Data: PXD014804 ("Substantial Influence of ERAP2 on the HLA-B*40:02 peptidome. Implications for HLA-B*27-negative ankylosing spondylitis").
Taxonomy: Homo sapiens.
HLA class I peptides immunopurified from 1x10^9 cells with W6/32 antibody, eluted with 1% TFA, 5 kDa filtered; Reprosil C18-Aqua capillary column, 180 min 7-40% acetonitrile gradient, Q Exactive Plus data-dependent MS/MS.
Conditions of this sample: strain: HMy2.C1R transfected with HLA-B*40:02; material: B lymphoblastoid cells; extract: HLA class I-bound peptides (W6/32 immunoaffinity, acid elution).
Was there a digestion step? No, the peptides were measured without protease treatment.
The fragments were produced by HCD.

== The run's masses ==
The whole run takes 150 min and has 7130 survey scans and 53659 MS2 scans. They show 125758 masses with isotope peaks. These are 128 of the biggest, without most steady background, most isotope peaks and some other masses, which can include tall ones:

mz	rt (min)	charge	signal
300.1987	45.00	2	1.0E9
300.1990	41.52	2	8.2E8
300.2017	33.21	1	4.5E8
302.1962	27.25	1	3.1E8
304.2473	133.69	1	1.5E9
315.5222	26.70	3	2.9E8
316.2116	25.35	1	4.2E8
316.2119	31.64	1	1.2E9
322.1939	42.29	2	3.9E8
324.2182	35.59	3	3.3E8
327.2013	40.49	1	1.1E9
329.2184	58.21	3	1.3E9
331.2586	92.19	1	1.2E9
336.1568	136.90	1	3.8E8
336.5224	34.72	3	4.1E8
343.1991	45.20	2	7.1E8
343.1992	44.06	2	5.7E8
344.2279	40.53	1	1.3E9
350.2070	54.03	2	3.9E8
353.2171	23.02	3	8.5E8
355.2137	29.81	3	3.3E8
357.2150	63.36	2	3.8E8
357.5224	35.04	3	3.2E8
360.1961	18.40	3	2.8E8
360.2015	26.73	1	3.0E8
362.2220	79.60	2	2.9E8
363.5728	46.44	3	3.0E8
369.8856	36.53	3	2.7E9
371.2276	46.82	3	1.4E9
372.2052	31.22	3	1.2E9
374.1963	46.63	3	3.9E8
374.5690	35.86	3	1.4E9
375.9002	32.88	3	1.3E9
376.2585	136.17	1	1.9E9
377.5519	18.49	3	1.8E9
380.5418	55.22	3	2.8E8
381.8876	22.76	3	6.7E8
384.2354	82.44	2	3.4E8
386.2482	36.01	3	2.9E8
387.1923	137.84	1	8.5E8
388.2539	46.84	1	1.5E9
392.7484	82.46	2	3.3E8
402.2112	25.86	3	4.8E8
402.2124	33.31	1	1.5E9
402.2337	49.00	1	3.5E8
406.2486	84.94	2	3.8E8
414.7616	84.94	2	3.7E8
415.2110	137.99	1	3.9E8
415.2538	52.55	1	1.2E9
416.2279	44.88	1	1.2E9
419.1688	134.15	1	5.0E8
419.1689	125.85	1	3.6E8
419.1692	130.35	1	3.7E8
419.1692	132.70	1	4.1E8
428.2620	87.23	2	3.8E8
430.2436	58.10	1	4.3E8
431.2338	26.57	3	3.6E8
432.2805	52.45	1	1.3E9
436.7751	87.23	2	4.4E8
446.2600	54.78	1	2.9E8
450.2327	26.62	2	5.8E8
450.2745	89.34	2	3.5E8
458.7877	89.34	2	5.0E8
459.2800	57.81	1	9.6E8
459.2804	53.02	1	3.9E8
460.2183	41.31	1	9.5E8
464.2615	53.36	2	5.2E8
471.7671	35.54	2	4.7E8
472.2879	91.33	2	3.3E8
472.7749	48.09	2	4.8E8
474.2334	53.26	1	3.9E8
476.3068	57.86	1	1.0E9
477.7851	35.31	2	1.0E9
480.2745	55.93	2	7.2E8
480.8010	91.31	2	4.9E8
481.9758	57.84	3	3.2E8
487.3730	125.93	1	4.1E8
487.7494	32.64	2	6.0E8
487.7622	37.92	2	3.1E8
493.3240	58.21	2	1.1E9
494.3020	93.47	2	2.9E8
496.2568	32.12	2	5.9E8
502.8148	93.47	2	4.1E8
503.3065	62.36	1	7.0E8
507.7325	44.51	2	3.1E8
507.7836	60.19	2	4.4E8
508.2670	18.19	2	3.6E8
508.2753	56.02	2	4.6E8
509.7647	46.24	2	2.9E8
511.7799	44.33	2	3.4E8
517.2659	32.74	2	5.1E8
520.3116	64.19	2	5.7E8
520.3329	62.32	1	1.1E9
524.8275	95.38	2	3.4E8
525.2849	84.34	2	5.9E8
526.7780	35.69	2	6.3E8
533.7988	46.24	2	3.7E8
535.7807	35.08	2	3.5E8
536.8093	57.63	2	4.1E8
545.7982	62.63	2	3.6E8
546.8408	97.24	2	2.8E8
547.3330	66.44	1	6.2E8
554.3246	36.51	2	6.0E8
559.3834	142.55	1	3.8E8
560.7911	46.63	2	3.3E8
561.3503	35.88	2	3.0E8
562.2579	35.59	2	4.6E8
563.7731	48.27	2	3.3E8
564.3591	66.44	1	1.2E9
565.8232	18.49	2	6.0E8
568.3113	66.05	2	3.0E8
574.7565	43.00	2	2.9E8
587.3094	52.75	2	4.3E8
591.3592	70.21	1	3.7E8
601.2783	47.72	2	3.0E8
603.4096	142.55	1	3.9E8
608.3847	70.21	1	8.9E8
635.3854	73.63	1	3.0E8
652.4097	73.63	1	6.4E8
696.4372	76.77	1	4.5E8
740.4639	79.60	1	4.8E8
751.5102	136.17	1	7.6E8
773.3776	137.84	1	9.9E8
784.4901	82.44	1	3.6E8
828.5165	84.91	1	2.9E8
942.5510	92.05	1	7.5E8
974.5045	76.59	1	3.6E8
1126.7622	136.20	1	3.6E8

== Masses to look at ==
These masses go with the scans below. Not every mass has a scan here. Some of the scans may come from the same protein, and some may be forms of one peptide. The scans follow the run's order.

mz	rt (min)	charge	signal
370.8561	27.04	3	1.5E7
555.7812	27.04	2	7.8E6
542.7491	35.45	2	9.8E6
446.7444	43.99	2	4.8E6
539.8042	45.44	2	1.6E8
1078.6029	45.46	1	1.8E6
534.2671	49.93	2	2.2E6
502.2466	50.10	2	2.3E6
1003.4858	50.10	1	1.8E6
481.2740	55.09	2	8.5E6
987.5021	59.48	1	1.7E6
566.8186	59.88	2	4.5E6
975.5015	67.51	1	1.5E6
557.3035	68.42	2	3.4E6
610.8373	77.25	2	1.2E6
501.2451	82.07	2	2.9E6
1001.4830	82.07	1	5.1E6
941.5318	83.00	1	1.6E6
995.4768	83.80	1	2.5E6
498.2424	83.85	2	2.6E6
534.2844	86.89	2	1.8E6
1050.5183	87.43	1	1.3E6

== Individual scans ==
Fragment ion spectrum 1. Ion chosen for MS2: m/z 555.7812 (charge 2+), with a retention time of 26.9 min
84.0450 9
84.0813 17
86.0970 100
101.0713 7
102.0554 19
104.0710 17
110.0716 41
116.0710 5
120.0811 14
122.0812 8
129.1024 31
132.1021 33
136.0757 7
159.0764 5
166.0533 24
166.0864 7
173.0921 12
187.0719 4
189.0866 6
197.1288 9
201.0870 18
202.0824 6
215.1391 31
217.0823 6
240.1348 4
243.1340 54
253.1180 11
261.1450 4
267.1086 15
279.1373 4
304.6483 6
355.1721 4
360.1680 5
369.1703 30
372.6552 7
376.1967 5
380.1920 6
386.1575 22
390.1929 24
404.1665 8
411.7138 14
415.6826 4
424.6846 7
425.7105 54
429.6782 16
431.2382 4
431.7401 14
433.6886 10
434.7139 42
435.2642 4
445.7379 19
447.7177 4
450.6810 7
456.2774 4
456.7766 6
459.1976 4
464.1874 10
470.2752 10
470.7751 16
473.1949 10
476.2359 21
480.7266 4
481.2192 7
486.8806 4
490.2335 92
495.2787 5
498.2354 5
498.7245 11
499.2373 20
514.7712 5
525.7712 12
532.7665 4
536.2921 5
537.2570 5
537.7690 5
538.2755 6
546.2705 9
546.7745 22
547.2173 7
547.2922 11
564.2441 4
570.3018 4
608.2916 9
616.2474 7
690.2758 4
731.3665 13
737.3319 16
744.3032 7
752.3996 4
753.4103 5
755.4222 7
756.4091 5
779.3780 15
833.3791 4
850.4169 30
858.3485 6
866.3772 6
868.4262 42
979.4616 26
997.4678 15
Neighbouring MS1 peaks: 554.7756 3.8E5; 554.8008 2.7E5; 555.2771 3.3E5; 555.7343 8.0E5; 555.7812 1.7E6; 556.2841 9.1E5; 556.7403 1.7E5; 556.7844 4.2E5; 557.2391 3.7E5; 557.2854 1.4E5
Call: IEHRNEAEL
Match probability: 99%
Protein: Vacuolar protein sorting-associated protein 16 homolog (VPS16, Q9H269)
Labelled peaks:
- 132.10: y1
- 261.15: y2
- 731.37: y6
- 868.43: y7
- 434.71: y7²⁺
- 997.47: y8
- 499.24: y8²⁺
- 243.13: b2
- 380.19: b3
- 536.29: b4
- 779.38: b6
- 390.19: b6²⁺
- 850.42: b7
- 425.71: b7²⁺
- 979.46: b8
- 490.23: b8²⁺
- 833.38: b7-NH3
- 215.14: a2
- 546.77: prec-H2O²⁺
- 173.09: internal-EA-CO
- 201.09: internal-EA
- 84.05: imm. E-H2O
- 86.10: imm. L/I
- 102.06: imm. E
- 110.07: imm. H
Probable co-eluting peptide: HEHPDQNSF/2 at m/z 555.73, with y1 166.09, y2 253.12, b2 267.11, b3 404.17, b5 616.25, b6 744.30, b7 858.35

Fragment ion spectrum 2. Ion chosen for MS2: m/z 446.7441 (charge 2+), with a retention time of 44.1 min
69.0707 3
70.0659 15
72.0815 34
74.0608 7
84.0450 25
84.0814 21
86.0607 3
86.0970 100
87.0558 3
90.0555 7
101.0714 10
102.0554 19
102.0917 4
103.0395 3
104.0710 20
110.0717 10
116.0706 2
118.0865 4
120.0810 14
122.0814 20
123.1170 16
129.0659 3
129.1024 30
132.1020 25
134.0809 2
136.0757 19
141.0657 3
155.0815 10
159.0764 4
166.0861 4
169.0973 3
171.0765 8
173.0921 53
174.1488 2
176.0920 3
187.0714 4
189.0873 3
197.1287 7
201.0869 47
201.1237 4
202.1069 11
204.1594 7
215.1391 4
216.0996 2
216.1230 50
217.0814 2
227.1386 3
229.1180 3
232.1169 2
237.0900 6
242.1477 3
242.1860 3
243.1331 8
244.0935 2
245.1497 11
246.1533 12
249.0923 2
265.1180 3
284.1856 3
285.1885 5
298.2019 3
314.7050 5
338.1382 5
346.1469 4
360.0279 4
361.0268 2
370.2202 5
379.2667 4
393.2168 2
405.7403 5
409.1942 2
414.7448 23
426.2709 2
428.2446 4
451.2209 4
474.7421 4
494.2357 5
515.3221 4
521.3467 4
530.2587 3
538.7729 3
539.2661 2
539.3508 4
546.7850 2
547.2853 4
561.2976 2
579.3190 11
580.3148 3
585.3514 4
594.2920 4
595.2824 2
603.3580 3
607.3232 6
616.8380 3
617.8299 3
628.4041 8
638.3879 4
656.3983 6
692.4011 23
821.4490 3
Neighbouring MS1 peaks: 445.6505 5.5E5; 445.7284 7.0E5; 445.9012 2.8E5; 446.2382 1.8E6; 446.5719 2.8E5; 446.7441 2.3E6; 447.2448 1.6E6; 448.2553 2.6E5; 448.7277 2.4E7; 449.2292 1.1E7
Call: AEIKLTM[Oxidation]A
Match probability: 99%
Protein: Signal recognition particle subunit SRP72 (SRP72, O76094)
Labelled peaks:
- 90.06: y1
- 237.09: y2
- 338.14: y3
- 451.22: y4
- 579.32: y5
- 692.40: y6
- 821.45: y7
- 201.09: b2
- 656.40: b6
- 515.32: y5-CH4SO
- 638.39: b6-H2O
- 393.22: b7-H2O²⁺
- 173.09: a2
- 628.40: a6
- 414.74: prec-CH4SO²⁺
- 74.06: imm. T
- 84.05: imm. E-H2O
- 84.08: imm. K-NH3
- 86.10: imm. L/I
- 102.06: imm. E

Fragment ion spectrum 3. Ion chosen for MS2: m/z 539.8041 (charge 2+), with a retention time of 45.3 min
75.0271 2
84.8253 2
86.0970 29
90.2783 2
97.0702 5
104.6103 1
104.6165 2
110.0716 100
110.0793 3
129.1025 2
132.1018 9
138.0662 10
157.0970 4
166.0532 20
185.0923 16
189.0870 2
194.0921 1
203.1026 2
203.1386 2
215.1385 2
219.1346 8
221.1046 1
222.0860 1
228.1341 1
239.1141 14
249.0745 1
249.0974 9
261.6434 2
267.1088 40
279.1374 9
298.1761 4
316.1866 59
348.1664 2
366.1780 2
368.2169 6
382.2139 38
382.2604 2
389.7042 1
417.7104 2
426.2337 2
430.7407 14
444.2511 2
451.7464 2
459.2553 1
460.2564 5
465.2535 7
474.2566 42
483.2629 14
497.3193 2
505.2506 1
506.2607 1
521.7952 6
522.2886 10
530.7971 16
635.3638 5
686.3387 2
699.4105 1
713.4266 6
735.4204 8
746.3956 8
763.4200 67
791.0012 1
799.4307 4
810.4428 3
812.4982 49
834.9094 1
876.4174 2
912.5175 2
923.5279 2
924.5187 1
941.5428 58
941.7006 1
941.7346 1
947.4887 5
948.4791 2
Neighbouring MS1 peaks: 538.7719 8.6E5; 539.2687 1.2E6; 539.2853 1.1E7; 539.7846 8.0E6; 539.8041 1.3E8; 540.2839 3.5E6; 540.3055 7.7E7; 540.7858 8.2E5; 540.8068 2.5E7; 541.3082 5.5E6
Call: HEVRIQPSL
Match probability: 99%
Protein: F-box only protein 38 (FBXO38, Q6PIJ6)
Labelled peaks:
- 132.10: y1
- 219.13: y2
- 316.19: y3
- 713.43: y6
- 812.50: y7
- 941.54: y8
- 267.11: b2
- 366.18: b3
- 261.64: b4²⁺
- 635.36: b5
- 763.42: b6
- 382.21: b6²⁺
- 430.74: b7²⁺
- 474.26: b8²⁺
- 298.18: y3-H2O
- 426.23: y4-H2O
- 923.53: y8-H2O
- 924.52: y8-NH3
- 249.10: b2-H2O
- 348.17: b3-H2O
- 505.25: b4-NH3
- 746.40: b6-NH3
- 465.25: b8-H2O²⁺
- 239.11: a2
- 530.80: prec-H2O²⁺
- 157.10: internal-PS-CO
- 185.09: internal-PS
- 497.32: internal-VRIQ
- 86.10: imm. L/I
- 110.07: imm. H

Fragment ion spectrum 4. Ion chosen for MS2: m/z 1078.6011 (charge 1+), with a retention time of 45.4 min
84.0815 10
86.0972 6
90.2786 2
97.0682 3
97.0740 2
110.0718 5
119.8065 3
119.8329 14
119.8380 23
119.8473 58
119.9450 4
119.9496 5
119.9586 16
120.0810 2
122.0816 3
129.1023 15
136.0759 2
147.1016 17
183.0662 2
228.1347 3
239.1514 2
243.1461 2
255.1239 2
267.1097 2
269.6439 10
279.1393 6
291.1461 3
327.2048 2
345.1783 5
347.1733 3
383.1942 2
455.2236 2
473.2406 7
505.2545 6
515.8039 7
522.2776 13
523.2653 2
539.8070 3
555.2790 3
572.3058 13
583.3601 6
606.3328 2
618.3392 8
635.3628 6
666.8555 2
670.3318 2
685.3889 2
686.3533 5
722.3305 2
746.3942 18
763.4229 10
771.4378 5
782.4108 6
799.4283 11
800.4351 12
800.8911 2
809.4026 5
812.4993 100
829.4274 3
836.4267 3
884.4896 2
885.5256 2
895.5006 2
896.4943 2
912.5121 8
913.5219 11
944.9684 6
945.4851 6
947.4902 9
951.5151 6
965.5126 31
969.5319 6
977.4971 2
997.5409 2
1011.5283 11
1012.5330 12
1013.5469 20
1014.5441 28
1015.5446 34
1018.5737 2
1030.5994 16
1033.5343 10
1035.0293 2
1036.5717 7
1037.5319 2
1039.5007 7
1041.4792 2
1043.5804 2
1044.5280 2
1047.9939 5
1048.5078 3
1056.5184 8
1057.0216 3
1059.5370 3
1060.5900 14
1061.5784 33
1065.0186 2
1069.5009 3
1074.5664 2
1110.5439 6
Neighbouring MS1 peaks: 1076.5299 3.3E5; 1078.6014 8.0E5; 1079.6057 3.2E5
Same neutral mass as scan 3, at another charge and at about the same time. Recurring here: scan 3's b2, b5, b6 and y7.
Call: HEVRIQPSL
Match probability: 99%
Protein: F-box only protein 38 (FBXO38, Q6PIJ6)
Labelled peaks:
- 812.50: y7
- 267.11: b2
- 522.28: b4
- 635.36: b5
- 763.42: b6
- 505.25: b4-NH3
- 618.34: b5-NH3
- 746.39: b6-NH3
- 1060.59: prec-H2O
- 1061.58: prec-NH3
- 86.10: imm. L/I
- 110.07: imm. H

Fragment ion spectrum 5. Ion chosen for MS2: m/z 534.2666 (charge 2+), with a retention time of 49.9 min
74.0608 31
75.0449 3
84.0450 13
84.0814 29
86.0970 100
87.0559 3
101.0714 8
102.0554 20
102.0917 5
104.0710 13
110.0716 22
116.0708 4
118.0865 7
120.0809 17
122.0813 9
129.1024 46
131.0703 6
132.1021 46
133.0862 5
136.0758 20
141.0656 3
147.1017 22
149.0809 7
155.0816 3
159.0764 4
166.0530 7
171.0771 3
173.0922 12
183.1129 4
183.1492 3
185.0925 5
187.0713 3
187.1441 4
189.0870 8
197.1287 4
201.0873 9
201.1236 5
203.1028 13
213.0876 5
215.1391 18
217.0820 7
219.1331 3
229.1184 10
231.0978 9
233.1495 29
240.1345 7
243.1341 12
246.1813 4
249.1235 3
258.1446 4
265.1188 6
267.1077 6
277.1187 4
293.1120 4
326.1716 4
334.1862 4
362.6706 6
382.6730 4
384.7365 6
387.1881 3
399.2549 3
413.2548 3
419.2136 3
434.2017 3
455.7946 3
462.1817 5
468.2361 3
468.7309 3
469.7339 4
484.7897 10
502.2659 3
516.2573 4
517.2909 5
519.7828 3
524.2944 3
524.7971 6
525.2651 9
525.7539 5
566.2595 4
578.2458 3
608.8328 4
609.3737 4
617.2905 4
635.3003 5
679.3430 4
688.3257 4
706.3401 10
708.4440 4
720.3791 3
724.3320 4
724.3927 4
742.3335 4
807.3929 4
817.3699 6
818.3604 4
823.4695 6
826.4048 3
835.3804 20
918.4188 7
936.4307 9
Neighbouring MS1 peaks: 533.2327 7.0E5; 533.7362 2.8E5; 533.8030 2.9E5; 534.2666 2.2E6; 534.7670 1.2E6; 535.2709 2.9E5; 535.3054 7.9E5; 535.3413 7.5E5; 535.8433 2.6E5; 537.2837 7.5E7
Call: KEFETAETL
Match probability: 99%
Protein: DNA-directed RNA polymerase II subunit RPB4 (POLR2D, O15514)
Labelled peaks:
- 132.10: y1
- 233.15: y2
- 258.14: b2
- 635.30: b5
- 706.34: b6
- 835.38: b7
- 936.43: b8
- 215.14: y2-H2O
- 240.13: b2-H2O
- 617.29: b5-H2O
- 688.33: b6-H2O
- 817.37: b7-H2O
- 818.36: b7-NH3
- 918.42: b8-H2O
- 807.39: a7
- 525.27: prec-H2O²⁺
- 525.75: prec-NH3²⁺
- 74.06: imm. T
- 84.05: imm. E-H2O
- 84.08: imm. K-NH3
- 86.10: imm. L/I
- 102.06: imm. E
- 120.08: imm. F

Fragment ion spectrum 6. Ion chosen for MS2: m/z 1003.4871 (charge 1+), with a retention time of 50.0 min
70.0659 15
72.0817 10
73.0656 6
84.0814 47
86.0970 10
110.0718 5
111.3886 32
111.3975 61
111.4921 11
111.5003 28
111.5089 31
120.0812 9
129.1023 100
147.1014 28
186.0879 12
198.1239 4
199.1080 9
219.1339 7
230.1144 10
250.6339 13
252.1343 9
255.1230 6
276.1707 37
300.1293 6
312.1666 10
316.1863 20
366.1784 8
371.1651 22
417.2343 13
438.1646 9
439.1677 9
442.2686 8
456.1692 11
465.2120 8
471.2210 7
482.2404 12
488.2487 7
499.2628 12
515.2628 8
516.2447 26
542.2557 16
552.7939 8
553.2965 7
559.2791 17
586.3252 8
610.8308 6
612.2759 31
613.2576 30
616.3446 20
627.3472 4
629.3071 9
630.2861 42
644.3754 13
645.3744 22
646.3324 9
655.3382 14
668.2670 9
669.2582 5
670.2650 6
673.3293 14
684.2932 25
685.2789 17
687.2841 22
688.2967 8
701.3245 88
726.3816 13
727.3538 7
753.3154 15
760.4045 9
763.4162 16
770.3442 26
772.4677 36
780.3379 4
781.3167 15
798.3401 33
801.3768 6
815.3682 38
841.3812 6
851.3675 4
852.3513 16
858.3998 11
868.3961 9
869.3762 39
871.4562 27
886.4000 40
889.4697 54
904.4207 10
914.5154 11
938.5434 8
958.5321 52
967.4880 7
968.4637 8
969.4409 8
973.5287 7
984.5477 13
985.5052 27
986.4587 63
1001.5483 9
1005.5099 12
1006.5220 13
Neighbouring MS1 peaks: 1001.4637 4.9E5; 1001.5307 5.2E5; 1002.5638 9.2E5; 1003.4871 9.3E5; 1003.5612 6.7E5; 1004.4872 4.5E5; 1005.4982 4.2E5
Call: [Gln->pyro-Glu]-QEFKNANAV
Match probability: 99%
Protein: DnaJ homolog subfamily C member 7 (DNAJC7, Q99615)
Labelled peaks:
- 488.25: y5
- 616.34: y6
- 763.42: y7
- 516.24: b4
- 630.29: b5
- 701.32: b6
- 815.37: b7
- 886.40: b8
- 471.22: y5-NH3
- 612.28: b5-H2O
- 613.26: b5-NH3
- 684.29: b6-NH3
- 798.34: b7-NH3
- 868.40: b8-H2O
- 869.38: b8-NH3
- 673.33: a6
- 986.46: prec-NH3
- 300.13: internal-NAN
- 371.17: internal-NANA
- 72.08: imm. V
- 84.08: imm. K-NH3
- 120.08: imm. F

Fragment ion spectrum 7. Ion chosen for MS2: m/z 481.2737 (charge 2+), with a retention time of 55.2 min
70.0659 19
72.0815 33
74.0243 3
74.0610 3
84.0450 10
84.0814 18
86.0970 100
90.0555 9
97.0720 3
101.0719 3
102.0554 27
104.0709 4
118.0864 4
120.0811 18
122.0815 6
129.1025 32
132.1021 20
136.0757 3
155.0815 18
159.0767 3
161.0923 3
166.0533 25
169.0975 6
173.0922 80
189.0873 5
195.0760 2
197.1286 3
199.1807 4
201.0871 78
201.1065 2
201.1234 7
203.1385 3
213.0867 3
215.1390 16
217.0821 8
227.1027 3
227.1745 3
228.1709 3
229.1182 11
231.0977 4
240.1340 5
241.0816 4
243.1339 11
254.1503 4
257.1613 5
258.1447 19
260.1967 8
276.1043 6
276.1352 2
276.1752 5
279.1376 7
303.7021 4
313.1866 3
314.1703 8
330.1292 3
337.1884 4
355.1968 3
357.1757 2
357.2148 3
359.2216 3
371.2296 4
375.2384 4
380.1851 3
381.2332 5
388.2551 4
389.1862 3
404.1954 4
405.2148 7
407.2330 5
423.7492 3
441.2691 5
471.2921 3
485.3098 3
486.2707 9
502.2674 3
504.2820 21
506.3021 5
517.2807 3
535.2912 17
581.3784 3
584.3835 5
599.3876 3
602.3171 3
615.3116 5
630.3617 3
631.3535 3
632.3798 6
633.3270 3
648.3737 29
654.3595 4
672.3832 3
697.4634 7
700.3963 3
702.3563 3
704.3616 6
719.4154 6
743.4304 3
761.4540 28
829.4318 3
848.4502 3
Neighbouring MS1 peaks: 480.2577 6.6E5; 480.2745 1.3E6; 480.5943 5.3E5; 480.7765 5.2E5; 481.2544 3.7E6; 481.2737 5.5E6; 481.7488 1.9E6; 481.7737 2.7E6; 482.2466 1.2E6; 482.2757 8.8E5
Call: AEILM[Oxidation]QKL
Match probability: 99%
Protein: E3 ubiquitin-protein ligase TRIP12 (TRIP12, Q14669)
Labelled peaks:
- 132.10: y1
- 260.20: y2
- 388.26: y3
- 535.29: y4
- 648.37: y5
- 761.45: y6
- 381.23: y6²⁺
- 201.09: b2
- 314.17: b3
- 371.23: y3-NH3
- 471.29: y4-CH4SO
- 517.28: y4-H2O
- 631.35: y5-NH3
- 697.46: y6-CH4SO
- 173.09: a2
- 199.18: internal-IL-CO
- 215.14: internal-EI-CO
- 227.17: internal-IL
- 243.13: internal-EI
- 257.16: internal-QK
- 389.19: internal-LM[Oxidation]Q
- 404.20: internal-M[Oxidation]QK
- 502.27: internal-ILM[Oxidation]Q
- 84.05: imm. E-H2O
- 84.08: imm. K-NH3
- 86.10: imm. L/I
- 101.07: imm. Q
- 102.06: imm. E

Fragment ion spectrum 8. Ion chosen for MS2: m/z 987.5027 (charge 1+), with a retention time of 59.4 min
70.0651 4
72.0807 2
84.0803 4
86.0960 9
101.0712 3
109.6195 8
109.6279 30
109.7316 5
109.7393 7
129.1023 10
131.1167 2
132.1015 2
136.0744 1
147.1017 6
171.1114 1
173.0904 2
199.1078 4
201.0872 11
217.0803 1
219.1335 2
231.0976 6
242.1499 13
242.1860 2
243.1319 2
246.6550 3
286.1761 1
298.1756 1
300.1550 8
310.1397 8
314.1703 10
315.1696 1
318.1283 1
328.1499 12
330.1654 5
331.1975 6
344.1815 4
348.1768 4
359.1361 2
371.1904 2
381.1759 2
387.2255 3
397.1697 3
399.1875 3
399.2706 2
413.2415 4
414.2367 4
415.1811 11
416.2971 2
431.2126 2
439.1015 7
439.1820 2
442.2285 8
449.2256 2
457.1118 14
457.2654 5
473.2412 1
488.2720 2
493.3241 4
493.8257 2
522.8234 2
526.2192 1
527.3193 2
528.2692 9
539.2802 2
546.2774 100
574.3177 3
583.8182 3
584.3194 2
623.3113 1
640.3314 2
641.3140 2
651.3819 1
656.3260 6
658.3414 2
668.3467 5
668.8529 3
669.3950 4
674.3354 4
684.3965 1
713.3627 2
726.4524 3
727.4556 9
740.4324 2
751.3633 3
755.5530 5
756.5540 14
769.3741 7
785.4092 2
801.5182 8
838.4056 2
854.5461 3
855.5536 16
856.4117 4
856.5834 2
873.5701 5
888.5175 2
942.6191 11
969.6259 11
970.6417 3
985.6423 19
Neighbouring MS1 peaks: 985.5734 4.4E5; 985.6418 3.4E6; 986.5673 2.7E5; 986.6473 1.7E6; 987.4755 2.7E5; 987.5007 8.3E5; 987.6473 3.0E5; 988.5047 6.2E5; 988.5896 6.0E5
Call: AELQPTESL
Match probability: 99%
Protein: KAT8 regulatory NSL complex subunit 2 (KANSL2, Q9H9L4)
Labelled peaks:
- 132.10: y1
- 219.13: y2
- 348.18: y3
- 449.23: y4
- 546.28: y5
- 674.34: y6
- 201.09: b2
- 314.17: b3
- 442.23: b4
- 539.28: b5
- 640.33: b6
- 769.37: b7
- 856.41: b8
- 330.17: y3-H2O
- 431.21: y4-H2O
- 528.27: y5-H2O
- 656.33: y6-H2O
- 623.31: b6-NH3
- 751.36: b7-H2O
- 838.41: b8-H2O
- 173.09: a2
- 286.18: a3
- 414.24: a4
- 310.14: internal-PTE-H2O
- 318.13: internal-TES
- 328.15: internal-PTE
- 371.19: internal-ELQ
- 415.18: internal-PTES
- 70.07: imm. P
- 86.10: imm. L/I
- 101.07: imm. Q

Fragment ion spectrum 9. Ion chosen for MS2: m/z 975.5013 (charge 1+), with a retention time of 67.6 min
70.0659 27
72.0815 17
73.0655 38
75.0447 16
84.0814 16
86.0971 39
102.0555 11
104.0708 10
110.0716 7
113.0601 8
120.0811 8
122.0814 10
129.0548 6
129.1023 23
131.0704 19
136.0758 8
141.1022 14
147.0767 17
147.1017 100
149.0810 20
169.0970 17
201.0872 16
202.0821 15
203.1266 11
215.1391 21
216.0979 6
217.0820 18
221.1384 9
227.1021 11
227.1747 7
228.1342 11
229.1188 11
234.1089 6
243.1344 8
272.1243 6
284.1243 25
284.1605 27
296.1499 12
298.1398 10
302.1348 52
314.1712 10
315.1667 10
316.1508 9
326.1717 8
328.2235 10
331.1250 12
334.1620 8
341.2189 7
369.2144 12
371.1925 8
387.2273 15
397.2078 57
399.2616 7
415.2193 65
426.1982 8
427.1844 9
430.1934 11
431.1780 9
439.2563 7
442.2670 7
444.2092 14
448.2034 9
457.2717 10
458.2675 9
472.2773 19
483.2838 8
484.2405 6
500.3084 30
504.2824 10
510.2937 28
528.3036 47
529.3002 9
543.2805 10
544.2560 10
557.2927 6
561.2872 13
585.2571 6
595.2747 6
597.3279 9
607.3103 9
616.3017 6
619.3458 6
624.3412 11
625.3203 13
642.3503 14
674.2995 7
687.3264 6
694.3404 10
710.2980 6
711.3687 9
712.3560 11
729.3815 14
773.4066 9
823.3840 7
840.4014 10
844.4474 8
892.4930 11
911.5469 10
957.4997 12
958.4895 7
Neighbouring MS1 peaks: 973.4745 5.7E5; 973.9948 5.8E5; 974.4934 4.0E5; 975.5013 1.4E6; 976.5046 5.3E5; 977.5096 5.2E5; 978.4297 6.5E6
Call: AETLLNSEV
Match probability: 99%
Protein: DNA-directed RNA polymerase II subunit RPB4 (POLR2D, O15514)
Labelled peaks:
- 334.16: y3
- 448.20: y4
- 561.29: y5
- 201.09: b2
- 302.13: b3
- 415.22: b4
- 528.30: b5
- 642.35: b6
- 729.38: b7
- 229.12: y2-H2O
- 316.15: y3-H2O
- 430.19: y4-H2O
- 431.18: y4-NH3
- 543.28: y5-H2O
- 544.26: y5-NH3
- 397.21: b4-H2O
- 510.29: b5-H2O
- 624.34: b6-H2O
- 625.32: b6-NH3
- 711.37: b7-H2O
- 712.36: b7-NH3
- 840.40: b8-H2O
- 387.23: a4
- 500.31: a5
- 957.50: prec-H2O
- 315.17: internal-LNS
- 328.22: internal-TLL
- 331.13: internal-NSE
- 341.22: internal-LLN
- 442.27: internal-TLLN
- 444.21: internal-LNSE
- 72.08: imm. V
- 86.10: imm. L/I
- 102.06: imm. E

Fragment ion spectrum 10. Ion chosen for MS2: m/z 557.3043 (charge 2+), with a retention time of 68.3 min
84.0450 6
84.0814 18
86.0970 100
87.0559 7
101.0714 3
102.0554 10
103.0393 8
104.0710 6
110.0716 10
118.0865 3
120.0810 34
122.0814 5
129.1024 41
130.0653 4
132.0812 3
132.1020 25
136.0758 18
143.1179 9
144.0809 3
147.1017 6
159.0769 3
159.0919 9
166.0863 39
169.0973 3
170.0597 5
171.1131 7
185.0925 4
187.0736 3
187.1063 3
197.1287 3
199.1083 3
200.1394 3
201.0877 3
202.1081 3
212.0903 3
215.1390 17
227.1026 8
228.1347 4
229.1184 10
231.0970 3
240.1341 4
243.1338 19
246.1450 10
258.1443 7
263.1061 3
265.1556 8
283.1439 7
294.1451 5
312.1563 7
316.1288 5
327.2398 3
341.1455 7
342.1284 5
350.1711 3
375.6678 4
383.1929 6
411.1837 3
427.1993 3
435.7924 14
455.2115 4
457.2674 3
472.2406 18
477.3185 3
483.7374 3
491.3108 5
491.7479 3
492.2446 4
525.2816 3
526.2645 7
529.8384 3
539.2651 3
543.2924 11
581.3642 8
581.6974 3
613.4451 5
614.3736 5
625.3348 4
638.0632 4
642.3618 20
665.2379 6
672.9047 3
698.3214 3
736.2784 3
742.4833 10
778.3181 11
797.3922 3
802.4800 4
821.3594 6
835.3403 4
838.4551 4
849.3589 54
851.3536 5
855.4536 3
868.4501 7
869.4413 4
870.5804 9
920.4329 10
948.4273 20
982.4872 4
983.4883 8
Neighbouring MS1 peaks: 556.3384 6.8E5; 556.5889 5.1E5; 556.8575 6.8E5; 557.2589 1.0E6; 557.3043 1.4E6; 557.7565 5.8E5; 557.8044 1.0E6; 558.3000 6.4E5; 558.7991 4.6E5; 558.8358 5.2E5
Call: WEKVVPENL
Match probability: 90%
Protein: Signal recognition particle subunit SRP72 (SRP72, O76094)
Labelled peaks:
- 132.10: y1
- 246.15: y2
- 472.24: y4
- 316.13: b2
- 543.29: b4
- 642.36: b5
- 868.45: b7
- 491.75: b8²⁺
- 228.13: y2-H2O
- 229.12: y2-NH3
- 455.21: y4-NH3
- 427.20: b3-NH3
- 525.28: b4-H2O
- 526.26: b4-NH3
- 625.33: b5-NH3
- 327.24: internal-KVV
- 341.15: internal-PEN
- 84.05: imm. E-H2O
- 84.08: imm. K-NH3
- 86.10: imm. L/I
- 87.06: imm. N
- 102.06: imm. E
- 159.09: imm. W

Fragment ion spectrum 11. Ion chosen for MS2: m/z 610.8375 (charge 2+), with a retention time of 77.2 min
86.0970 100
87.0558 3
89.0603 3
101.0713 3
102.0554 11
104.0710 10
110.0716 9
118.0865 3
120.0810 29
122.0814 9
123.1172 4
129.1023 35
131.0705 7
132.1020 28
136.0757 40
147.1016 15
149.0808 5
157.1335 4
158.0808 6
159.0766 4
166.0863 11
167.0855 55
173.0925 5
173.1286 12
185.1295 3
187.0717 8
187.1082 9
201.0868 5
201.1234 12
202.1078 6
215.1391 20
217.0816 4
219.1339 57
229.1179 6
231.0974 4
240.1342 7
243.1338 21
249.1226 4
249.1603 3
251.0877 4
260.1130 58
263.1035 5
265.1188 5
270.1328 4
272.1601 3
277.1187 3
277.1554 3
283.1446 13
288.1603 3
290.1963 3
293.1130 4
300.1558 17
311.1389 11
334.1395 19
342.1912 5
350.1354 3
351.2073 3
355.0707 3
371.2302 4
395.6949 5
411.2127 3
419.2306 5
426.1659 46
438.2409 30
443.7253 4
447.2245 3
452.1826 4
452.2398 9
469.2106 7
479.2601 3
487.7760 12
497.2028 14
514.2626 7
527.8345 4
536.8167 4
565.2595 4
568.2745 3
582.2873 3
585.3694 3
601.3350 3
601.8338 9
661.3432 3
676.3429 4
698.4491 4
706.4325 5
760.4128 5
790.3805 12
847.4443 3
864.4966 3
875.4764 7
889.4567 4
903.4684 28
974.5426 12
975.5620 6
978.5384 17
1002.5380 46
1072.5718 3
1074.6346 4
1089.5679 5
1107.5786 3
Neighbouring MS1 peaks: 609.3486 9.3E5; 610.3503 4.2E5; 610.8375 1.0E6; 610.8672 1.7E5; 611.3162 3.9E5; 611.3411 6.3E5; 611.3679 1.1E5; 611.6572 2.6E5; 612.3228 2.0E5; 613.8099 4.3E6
Call: LENYRNLVSL
Match probability: 99%
Protein: Zinc finger protein 286A (ZNF286A, Q9HBT8) (or a close relative)
Labelled peaks:
- 132.10: y1
- 219.13: y2
- 864.50: y7
- 978.54: y8
- 1107.58: y9
- 243.13: b2
- 676.34: b5
- 790.38: b6
- 395.69: b6²⁺
- 903.47: b7
- 452.24: b7²⁺
- 1002.54: b8
- 1089.57: b9
- 201.12: y2-H2O
- 443.73: b7-NH3²⁺
- 215.14: a2
- 875.48: a7
- 974.54: a8
- 601.83: prec-H2O²⁺
- 86.10: imm. L/I
- 87.06: imm. N
- 102.06: imm. E
- 136.08: imm. Y

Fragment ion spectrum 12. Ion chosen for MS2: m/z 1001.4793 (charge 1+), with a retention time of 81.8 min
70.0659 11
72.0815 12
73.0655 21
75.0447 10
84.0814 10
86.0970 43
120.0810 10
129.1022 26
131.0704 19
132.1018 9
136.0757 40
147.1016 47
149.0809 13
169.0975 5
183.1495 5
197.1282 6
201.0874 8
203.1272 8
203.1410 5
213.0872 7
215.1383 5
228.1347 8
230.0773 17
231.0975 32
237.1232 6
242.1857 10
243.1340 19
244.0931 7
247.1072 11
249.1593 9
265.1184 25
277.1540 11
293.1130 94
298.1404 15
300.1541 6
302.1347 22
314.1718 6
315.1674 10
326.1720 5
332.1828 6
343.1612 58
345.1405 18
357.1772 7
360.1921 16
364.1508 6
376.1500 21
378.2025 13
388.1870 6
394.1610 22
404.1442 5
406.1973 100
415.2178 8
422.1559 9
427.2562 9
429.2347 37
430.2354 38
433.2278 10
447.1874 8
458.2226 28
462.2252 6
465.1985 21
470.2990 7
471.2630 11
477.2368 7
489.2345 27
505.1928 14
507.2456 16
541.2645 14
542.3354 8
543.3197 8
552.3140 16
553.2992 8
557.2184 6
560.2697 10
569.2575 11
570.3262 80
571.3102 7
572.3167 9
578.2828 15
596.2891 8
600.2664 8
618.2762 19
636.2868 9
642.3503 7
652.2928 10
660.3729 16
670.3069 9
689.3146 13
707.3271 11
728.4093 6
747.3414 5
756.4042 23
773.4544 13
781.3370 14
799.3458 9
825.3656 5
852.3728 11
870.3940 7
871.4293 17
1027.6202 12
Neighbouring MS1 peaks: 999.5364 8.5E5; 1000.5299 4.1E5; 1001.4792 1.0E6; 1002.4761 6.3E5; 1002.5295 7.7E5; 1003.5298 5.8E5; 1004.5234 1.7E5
Call: YELYTEAL
Match probability: 99%
Protein: DnaJ homolog subfamily C member 7 (DNAJC7, Q99615)
Labelled peaks:
- 132.10: y1
- 203.14: y2
- 332.18: y3
- 433.23: y4
- 596.29: y5
- 293.11: b2
- 406.20: b3
- 569.26: b4
- 670.31: b5
- 799.35: b6
- 870.39: b7
- 314.17: y3-H2O
- 415.22: y4-H2O
- 578.28: y5-H2O
- 652.29: b5-H2O
- 781.34: b6-H2O
- 852.37: b7-H2O
- 265.12: a2
- 378.20: a3
- 541.26: a4
- 302.13: internal-TEA
- 376.15: internal-YTE-H2O
- 394.16: internal-YTE
- 465.20: internal-YTEA
- 507.25: internal-ELYT
- 86.10: imm. L/I
- 136.08: imm. Y

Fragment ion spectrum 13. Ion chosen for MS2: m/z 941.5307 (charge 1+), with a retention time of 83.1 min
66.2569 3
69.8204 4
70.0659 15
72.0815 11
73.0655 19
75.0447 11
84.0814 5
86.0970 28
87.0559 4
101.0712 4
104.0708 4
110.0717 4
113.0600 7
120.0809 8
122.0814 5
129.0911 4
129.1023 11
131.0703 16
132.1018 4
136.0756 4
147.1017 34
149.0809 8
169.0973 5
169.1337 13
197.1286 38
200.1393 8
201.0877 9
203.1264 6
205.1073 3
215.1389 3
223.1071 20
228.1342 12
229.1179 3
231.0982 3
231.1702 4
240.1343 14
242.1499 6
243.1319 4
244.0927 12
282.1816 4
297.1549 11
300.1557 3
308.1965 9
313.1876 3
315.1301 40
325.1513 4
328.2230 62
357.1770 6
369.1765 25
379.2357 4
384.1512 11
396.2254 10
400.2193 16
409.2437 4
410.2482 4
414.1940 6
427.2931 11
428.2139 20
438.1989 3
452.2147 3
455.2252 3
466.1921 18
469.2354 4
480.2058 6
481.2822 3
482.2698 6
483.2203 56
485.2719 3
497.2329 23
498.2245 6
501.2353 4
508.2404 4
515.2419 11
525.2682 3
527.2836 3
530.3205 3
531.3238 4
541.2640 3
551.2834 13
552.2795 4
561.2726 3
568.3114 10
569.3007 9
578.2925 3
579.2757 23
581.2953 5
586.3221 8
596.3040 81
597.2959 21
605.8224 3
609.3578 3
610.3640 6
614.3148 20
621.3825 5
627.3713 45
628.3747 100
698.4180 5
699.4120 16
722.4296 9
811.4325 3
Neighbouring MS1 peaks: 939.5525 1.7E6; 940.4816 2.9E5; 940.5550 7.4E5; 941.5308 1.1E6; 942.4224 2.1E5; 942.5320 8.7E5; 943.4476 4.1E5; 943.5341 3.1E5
Call: AENLSVPVI
Match probability: 95%
Protein: Lysophospholipid acyltransferase LPCAT4 (LPCAT4, Q643R3)
Labelled peaks:
- 132.10: y1
- 231.17: y2
- 328.22: y3
- 427.29: y4
- 201.09: b2
- 315.13: b3
- 428.21: b4
- 515.24: b5
- 614.31: b6
- 497.23: b5-H2O
- 498.22: b5-NH3
- 596.30: b6-H2O
- 400.22: a4
- 586.32: a6
- 357.18: internal-ENL
- 70.07: imm. P
- 72.08: imm. V
- 86.10: imm. L/I
- 87.06: imm. N

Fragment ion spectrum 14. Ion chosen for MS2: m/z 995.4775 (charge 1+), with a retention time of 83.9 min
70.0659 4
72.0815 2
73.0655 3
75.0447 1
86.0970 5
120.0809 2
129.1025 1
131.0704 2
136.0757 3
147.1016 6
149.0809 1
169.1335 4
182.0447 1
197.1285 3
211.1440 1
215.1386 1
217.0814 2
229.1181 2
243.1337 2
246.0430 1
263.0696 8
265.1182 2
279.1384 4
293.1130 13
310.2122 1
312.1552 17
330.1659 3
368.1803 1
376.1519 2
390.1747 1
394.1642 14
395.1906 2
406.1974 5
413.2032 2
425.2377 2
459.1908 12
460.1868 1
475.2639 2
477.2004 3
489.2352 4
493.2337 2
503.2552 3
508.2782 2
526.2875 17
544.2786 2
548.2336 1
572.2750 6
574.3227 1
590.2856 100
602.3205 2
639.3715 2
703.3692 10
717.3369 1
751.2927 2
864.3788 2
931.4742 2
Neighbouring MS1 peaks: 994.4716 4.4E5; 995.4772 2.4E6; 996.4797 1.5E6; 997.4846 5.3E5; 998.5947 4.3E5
Call: YEIPVDM[Oxidation]L
Match probability: 99%
Protein: Proteasome subunit alpha type-6 (PSMA6, P60900)
Labelled peaks:
- 279.14: y2
- 394.16: y3
- 493.23: y4
- 590.29: y5
- 703.37: y6
- 293.11: b2
- 406.20: b3
- 503.26: b4
- 602.32: b5
- 717.34: b6
- 864.38: b7
- 215.14: y2-CH4SO
- 330.17: y3-CH4SO
- 376.15: y3-H2O
- 526.29: y5-CH4SO
- 572.28: y5-H2O
- 639.37: y6-CH4SO
- 265.12: a2
- 574.32: a5
- 931.47: prec-CH4SO
- 169.13: internal-PV-CO
- 197.13: internal-PV
- 211.14: internal-IP
- 243.13: internal-EI
- 263.07: internal-DM[Oxidation]
- 310.21: internal-IPV
- 312.16: internal-PVD
- 425.24: internal-IPVD
- 459.19: internal-PVDM[Oxidation]
- 70.07: imm. P
- 72.08: imm. V
- 86.10: imm. L/I
- 136.08: imm. Y

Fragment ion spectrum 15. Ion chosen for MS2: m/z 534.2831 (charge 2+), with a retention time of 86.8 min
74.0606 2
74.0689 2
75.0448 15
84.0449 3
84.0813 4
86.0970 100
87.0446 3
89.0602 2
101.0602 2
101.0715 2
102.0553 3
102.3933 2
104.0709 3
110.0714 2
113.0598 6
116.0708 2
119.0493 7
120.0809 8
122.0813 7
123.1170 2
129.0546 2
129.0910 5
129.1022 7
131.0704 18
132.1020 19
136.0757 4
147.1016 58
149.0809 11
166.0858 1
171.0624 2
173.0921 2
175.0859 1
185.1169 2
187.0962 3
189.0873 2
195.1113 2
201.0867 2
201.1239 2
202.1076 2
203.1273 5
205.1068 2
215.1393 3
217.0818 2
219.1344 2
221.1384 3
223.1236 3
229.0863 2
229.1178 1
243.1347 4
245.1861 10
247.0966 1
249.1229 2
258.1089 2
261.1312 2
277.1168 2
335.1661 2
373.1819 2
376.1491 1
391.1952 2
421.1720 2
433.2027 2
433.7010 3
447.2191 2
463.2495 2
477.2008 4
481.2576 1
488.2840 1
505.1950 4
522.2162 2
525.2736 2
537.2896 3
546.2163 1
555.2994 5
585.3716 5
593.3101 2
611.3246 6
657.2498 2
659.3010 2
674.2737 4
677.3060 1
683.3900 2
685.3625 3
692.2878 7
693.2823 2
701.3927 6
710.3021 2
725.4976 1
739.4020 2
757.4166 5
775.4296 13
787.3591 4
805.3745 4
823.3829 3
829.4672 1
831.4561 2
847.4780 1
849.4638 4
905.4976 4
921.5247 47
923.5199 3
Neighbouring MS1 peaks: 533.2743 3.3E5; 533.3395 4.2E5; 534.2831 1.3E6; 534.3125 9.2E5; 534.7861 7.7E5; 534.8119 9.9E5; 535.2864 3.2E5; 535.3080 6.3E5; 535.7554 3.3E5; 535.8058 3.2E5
Call: QEYTSTLLL
Match probability: 80%
Protein: SAM domain-containing protein SAMSN-1 (SAMSN1, Q9NSI8), if the peptide is right
Labelled peaks:
- 132.10: y1
- 245.19: y2
- 258.11: b2
- 421.17: b3
- 522.22: b4
- 710.30: b6
- 823.38: b7
- 505.20: b4-NH3
- 692.29: b6-H2O
- 805.37: b7-H2O
- 101.07: a1
- 74.06: imm. T
- 84.04: imm. E-H2O
- 86.10: imm. L/I
- 102.06: imm. E
- 136.08: imm. Y

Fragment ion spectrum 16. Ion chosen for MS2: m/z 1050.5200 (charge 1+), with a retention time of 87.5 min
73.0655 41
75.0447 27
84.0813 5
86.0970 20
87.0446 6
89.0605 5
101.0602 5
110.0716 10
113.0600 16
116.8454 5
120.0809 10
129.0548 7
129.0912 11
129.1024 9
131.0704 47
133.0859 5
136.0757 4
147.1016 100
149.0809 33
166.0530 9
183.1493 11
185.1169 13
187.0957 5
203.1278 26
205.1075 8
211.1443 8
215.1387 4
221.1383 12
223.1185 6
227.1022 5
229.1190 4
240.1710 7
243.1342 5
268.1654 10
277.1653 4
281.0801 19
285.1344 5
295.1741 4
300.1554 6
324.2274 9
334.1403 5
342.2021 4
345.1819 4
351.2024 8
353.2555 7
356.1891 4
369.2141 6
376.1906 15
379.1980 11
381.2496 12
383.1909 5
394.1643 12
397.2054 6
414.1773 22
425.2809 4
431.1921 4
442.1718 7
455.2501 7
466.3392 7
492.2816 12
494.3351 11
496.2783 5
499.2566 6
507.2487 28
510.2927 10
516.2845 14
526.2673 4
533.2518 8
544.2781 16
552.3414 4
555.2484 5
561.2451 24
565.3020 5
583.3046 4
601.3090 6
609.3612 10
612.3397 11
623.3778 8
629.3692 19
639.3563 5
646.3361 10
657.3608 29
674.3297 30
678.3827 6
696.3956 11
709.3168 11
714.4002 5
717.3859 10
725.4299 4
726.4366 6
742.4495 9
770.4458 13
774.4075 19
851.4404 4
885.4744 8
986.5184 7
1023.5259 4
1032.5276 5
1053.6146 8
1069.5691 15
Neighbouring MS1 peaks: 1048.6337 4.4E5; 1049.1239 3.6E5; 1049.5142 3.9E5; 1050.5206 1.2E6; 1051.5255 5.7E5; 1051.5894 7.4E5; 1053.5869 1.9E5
Call: FEGPILLDM[Oxidation]
Match probability: 99%
Protein: Zinc finger protein 292 (ZNF292, O60281)
Labelled peaks:
- 166.05: y1
- 281.08: y2
- 394.16: y3
- 507.25: y4
- 717.39: y6
- 774.41: y7
- 334.14: b3
- 431.19: b4
- 544.28: b5
- 657.36: b6
- 770.45: b7
- 885.47: b8
- 526.27: b5-H2O
- 639.36: b6-H2O
- 516.28: a5
- 629.37: a6
- 742.45: a7
- 986.52: prec-CH4SO
- 86.10: imm. L/I
- 120.08: imm. F

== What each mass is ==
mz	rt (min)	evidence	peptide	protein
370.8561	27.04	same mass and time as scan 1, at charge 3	IEHRNEAEL	VPS16
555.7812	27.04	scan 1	IEHRNEAEL	VPS16
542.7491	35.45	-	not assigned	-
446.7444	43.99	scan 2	AEIKLTM[Oxidation]A	SRP72
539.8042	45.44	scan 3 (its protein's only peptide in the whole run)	HEVRIQPSL	FBXO38 (rests on one peptide)
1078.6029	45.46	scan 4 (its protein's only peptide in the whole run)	HEVRIQPSL	FBXO38 (rests on one peptide)
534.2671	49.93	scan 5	KEFETAETL	POLR2D
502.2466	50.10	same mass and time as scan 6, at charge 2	[Gln->pyro-Glu]-QEFKNANAV	DNAJC7
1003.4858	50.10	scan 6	[Gln->pyro-Glu]-QEFKNANAV	DNAJC7
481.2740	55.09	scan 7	AEILM[Oxidation]QKL	TRIP12
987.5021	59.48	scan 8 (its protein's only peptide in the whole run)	AELQPTESL	KANSL2 (rests on one peptide)
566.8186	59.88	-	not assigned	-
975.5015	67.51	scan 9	AETLLNSEV	POLR2D
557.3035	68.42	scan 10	WEKVVPENL	SRP72
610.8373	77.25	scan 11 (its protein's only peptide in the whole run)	LENYRNLVSL	ZNF286A (or a close relative) (rests on one peptide)
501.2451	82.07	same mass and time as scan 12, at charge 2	YELYTEAL	DNAJC7
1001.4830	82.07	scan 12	YELYTEAL	DNAJC7
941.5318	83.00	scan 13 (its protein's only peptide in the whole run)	AENLSVPVI	LPCAT4 (rests on one peptide)
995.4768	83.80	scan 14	YEIPVDM[Oxidation]L	PSMA6
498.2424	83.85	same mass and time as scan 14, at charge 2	YEIPVDM[Oxidation]L	PSMA6
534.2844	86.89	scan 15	QEYTSTLLL (uncertain)	SAMSN1, if the peptide is right
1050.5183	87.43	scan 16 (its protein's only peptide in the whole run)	FEGPILLDM[Oxidation]	ZNF292 (rests on one peptide)

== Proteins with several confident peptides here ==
- Scans 2 and 10: 2 peptides of Signal recognition particle subunit SRP72 (SRP72, O76094). These scans cover residues 161-169 and 373-380 of its 671 residues.
- Scans 5 and 9: 2 peptides of DNA-directed RNA polymerase II subunit RPB4 (POLR2D, O15514). These scans cover residues 24-37 of its 142 residues.
- Scans 6 and 12: 2 peptides of DnaJ homolog subfamily C member 7 (DNAJC7, Q99615). These scans cover residues 134-142 and 276-283 of its 494 residues.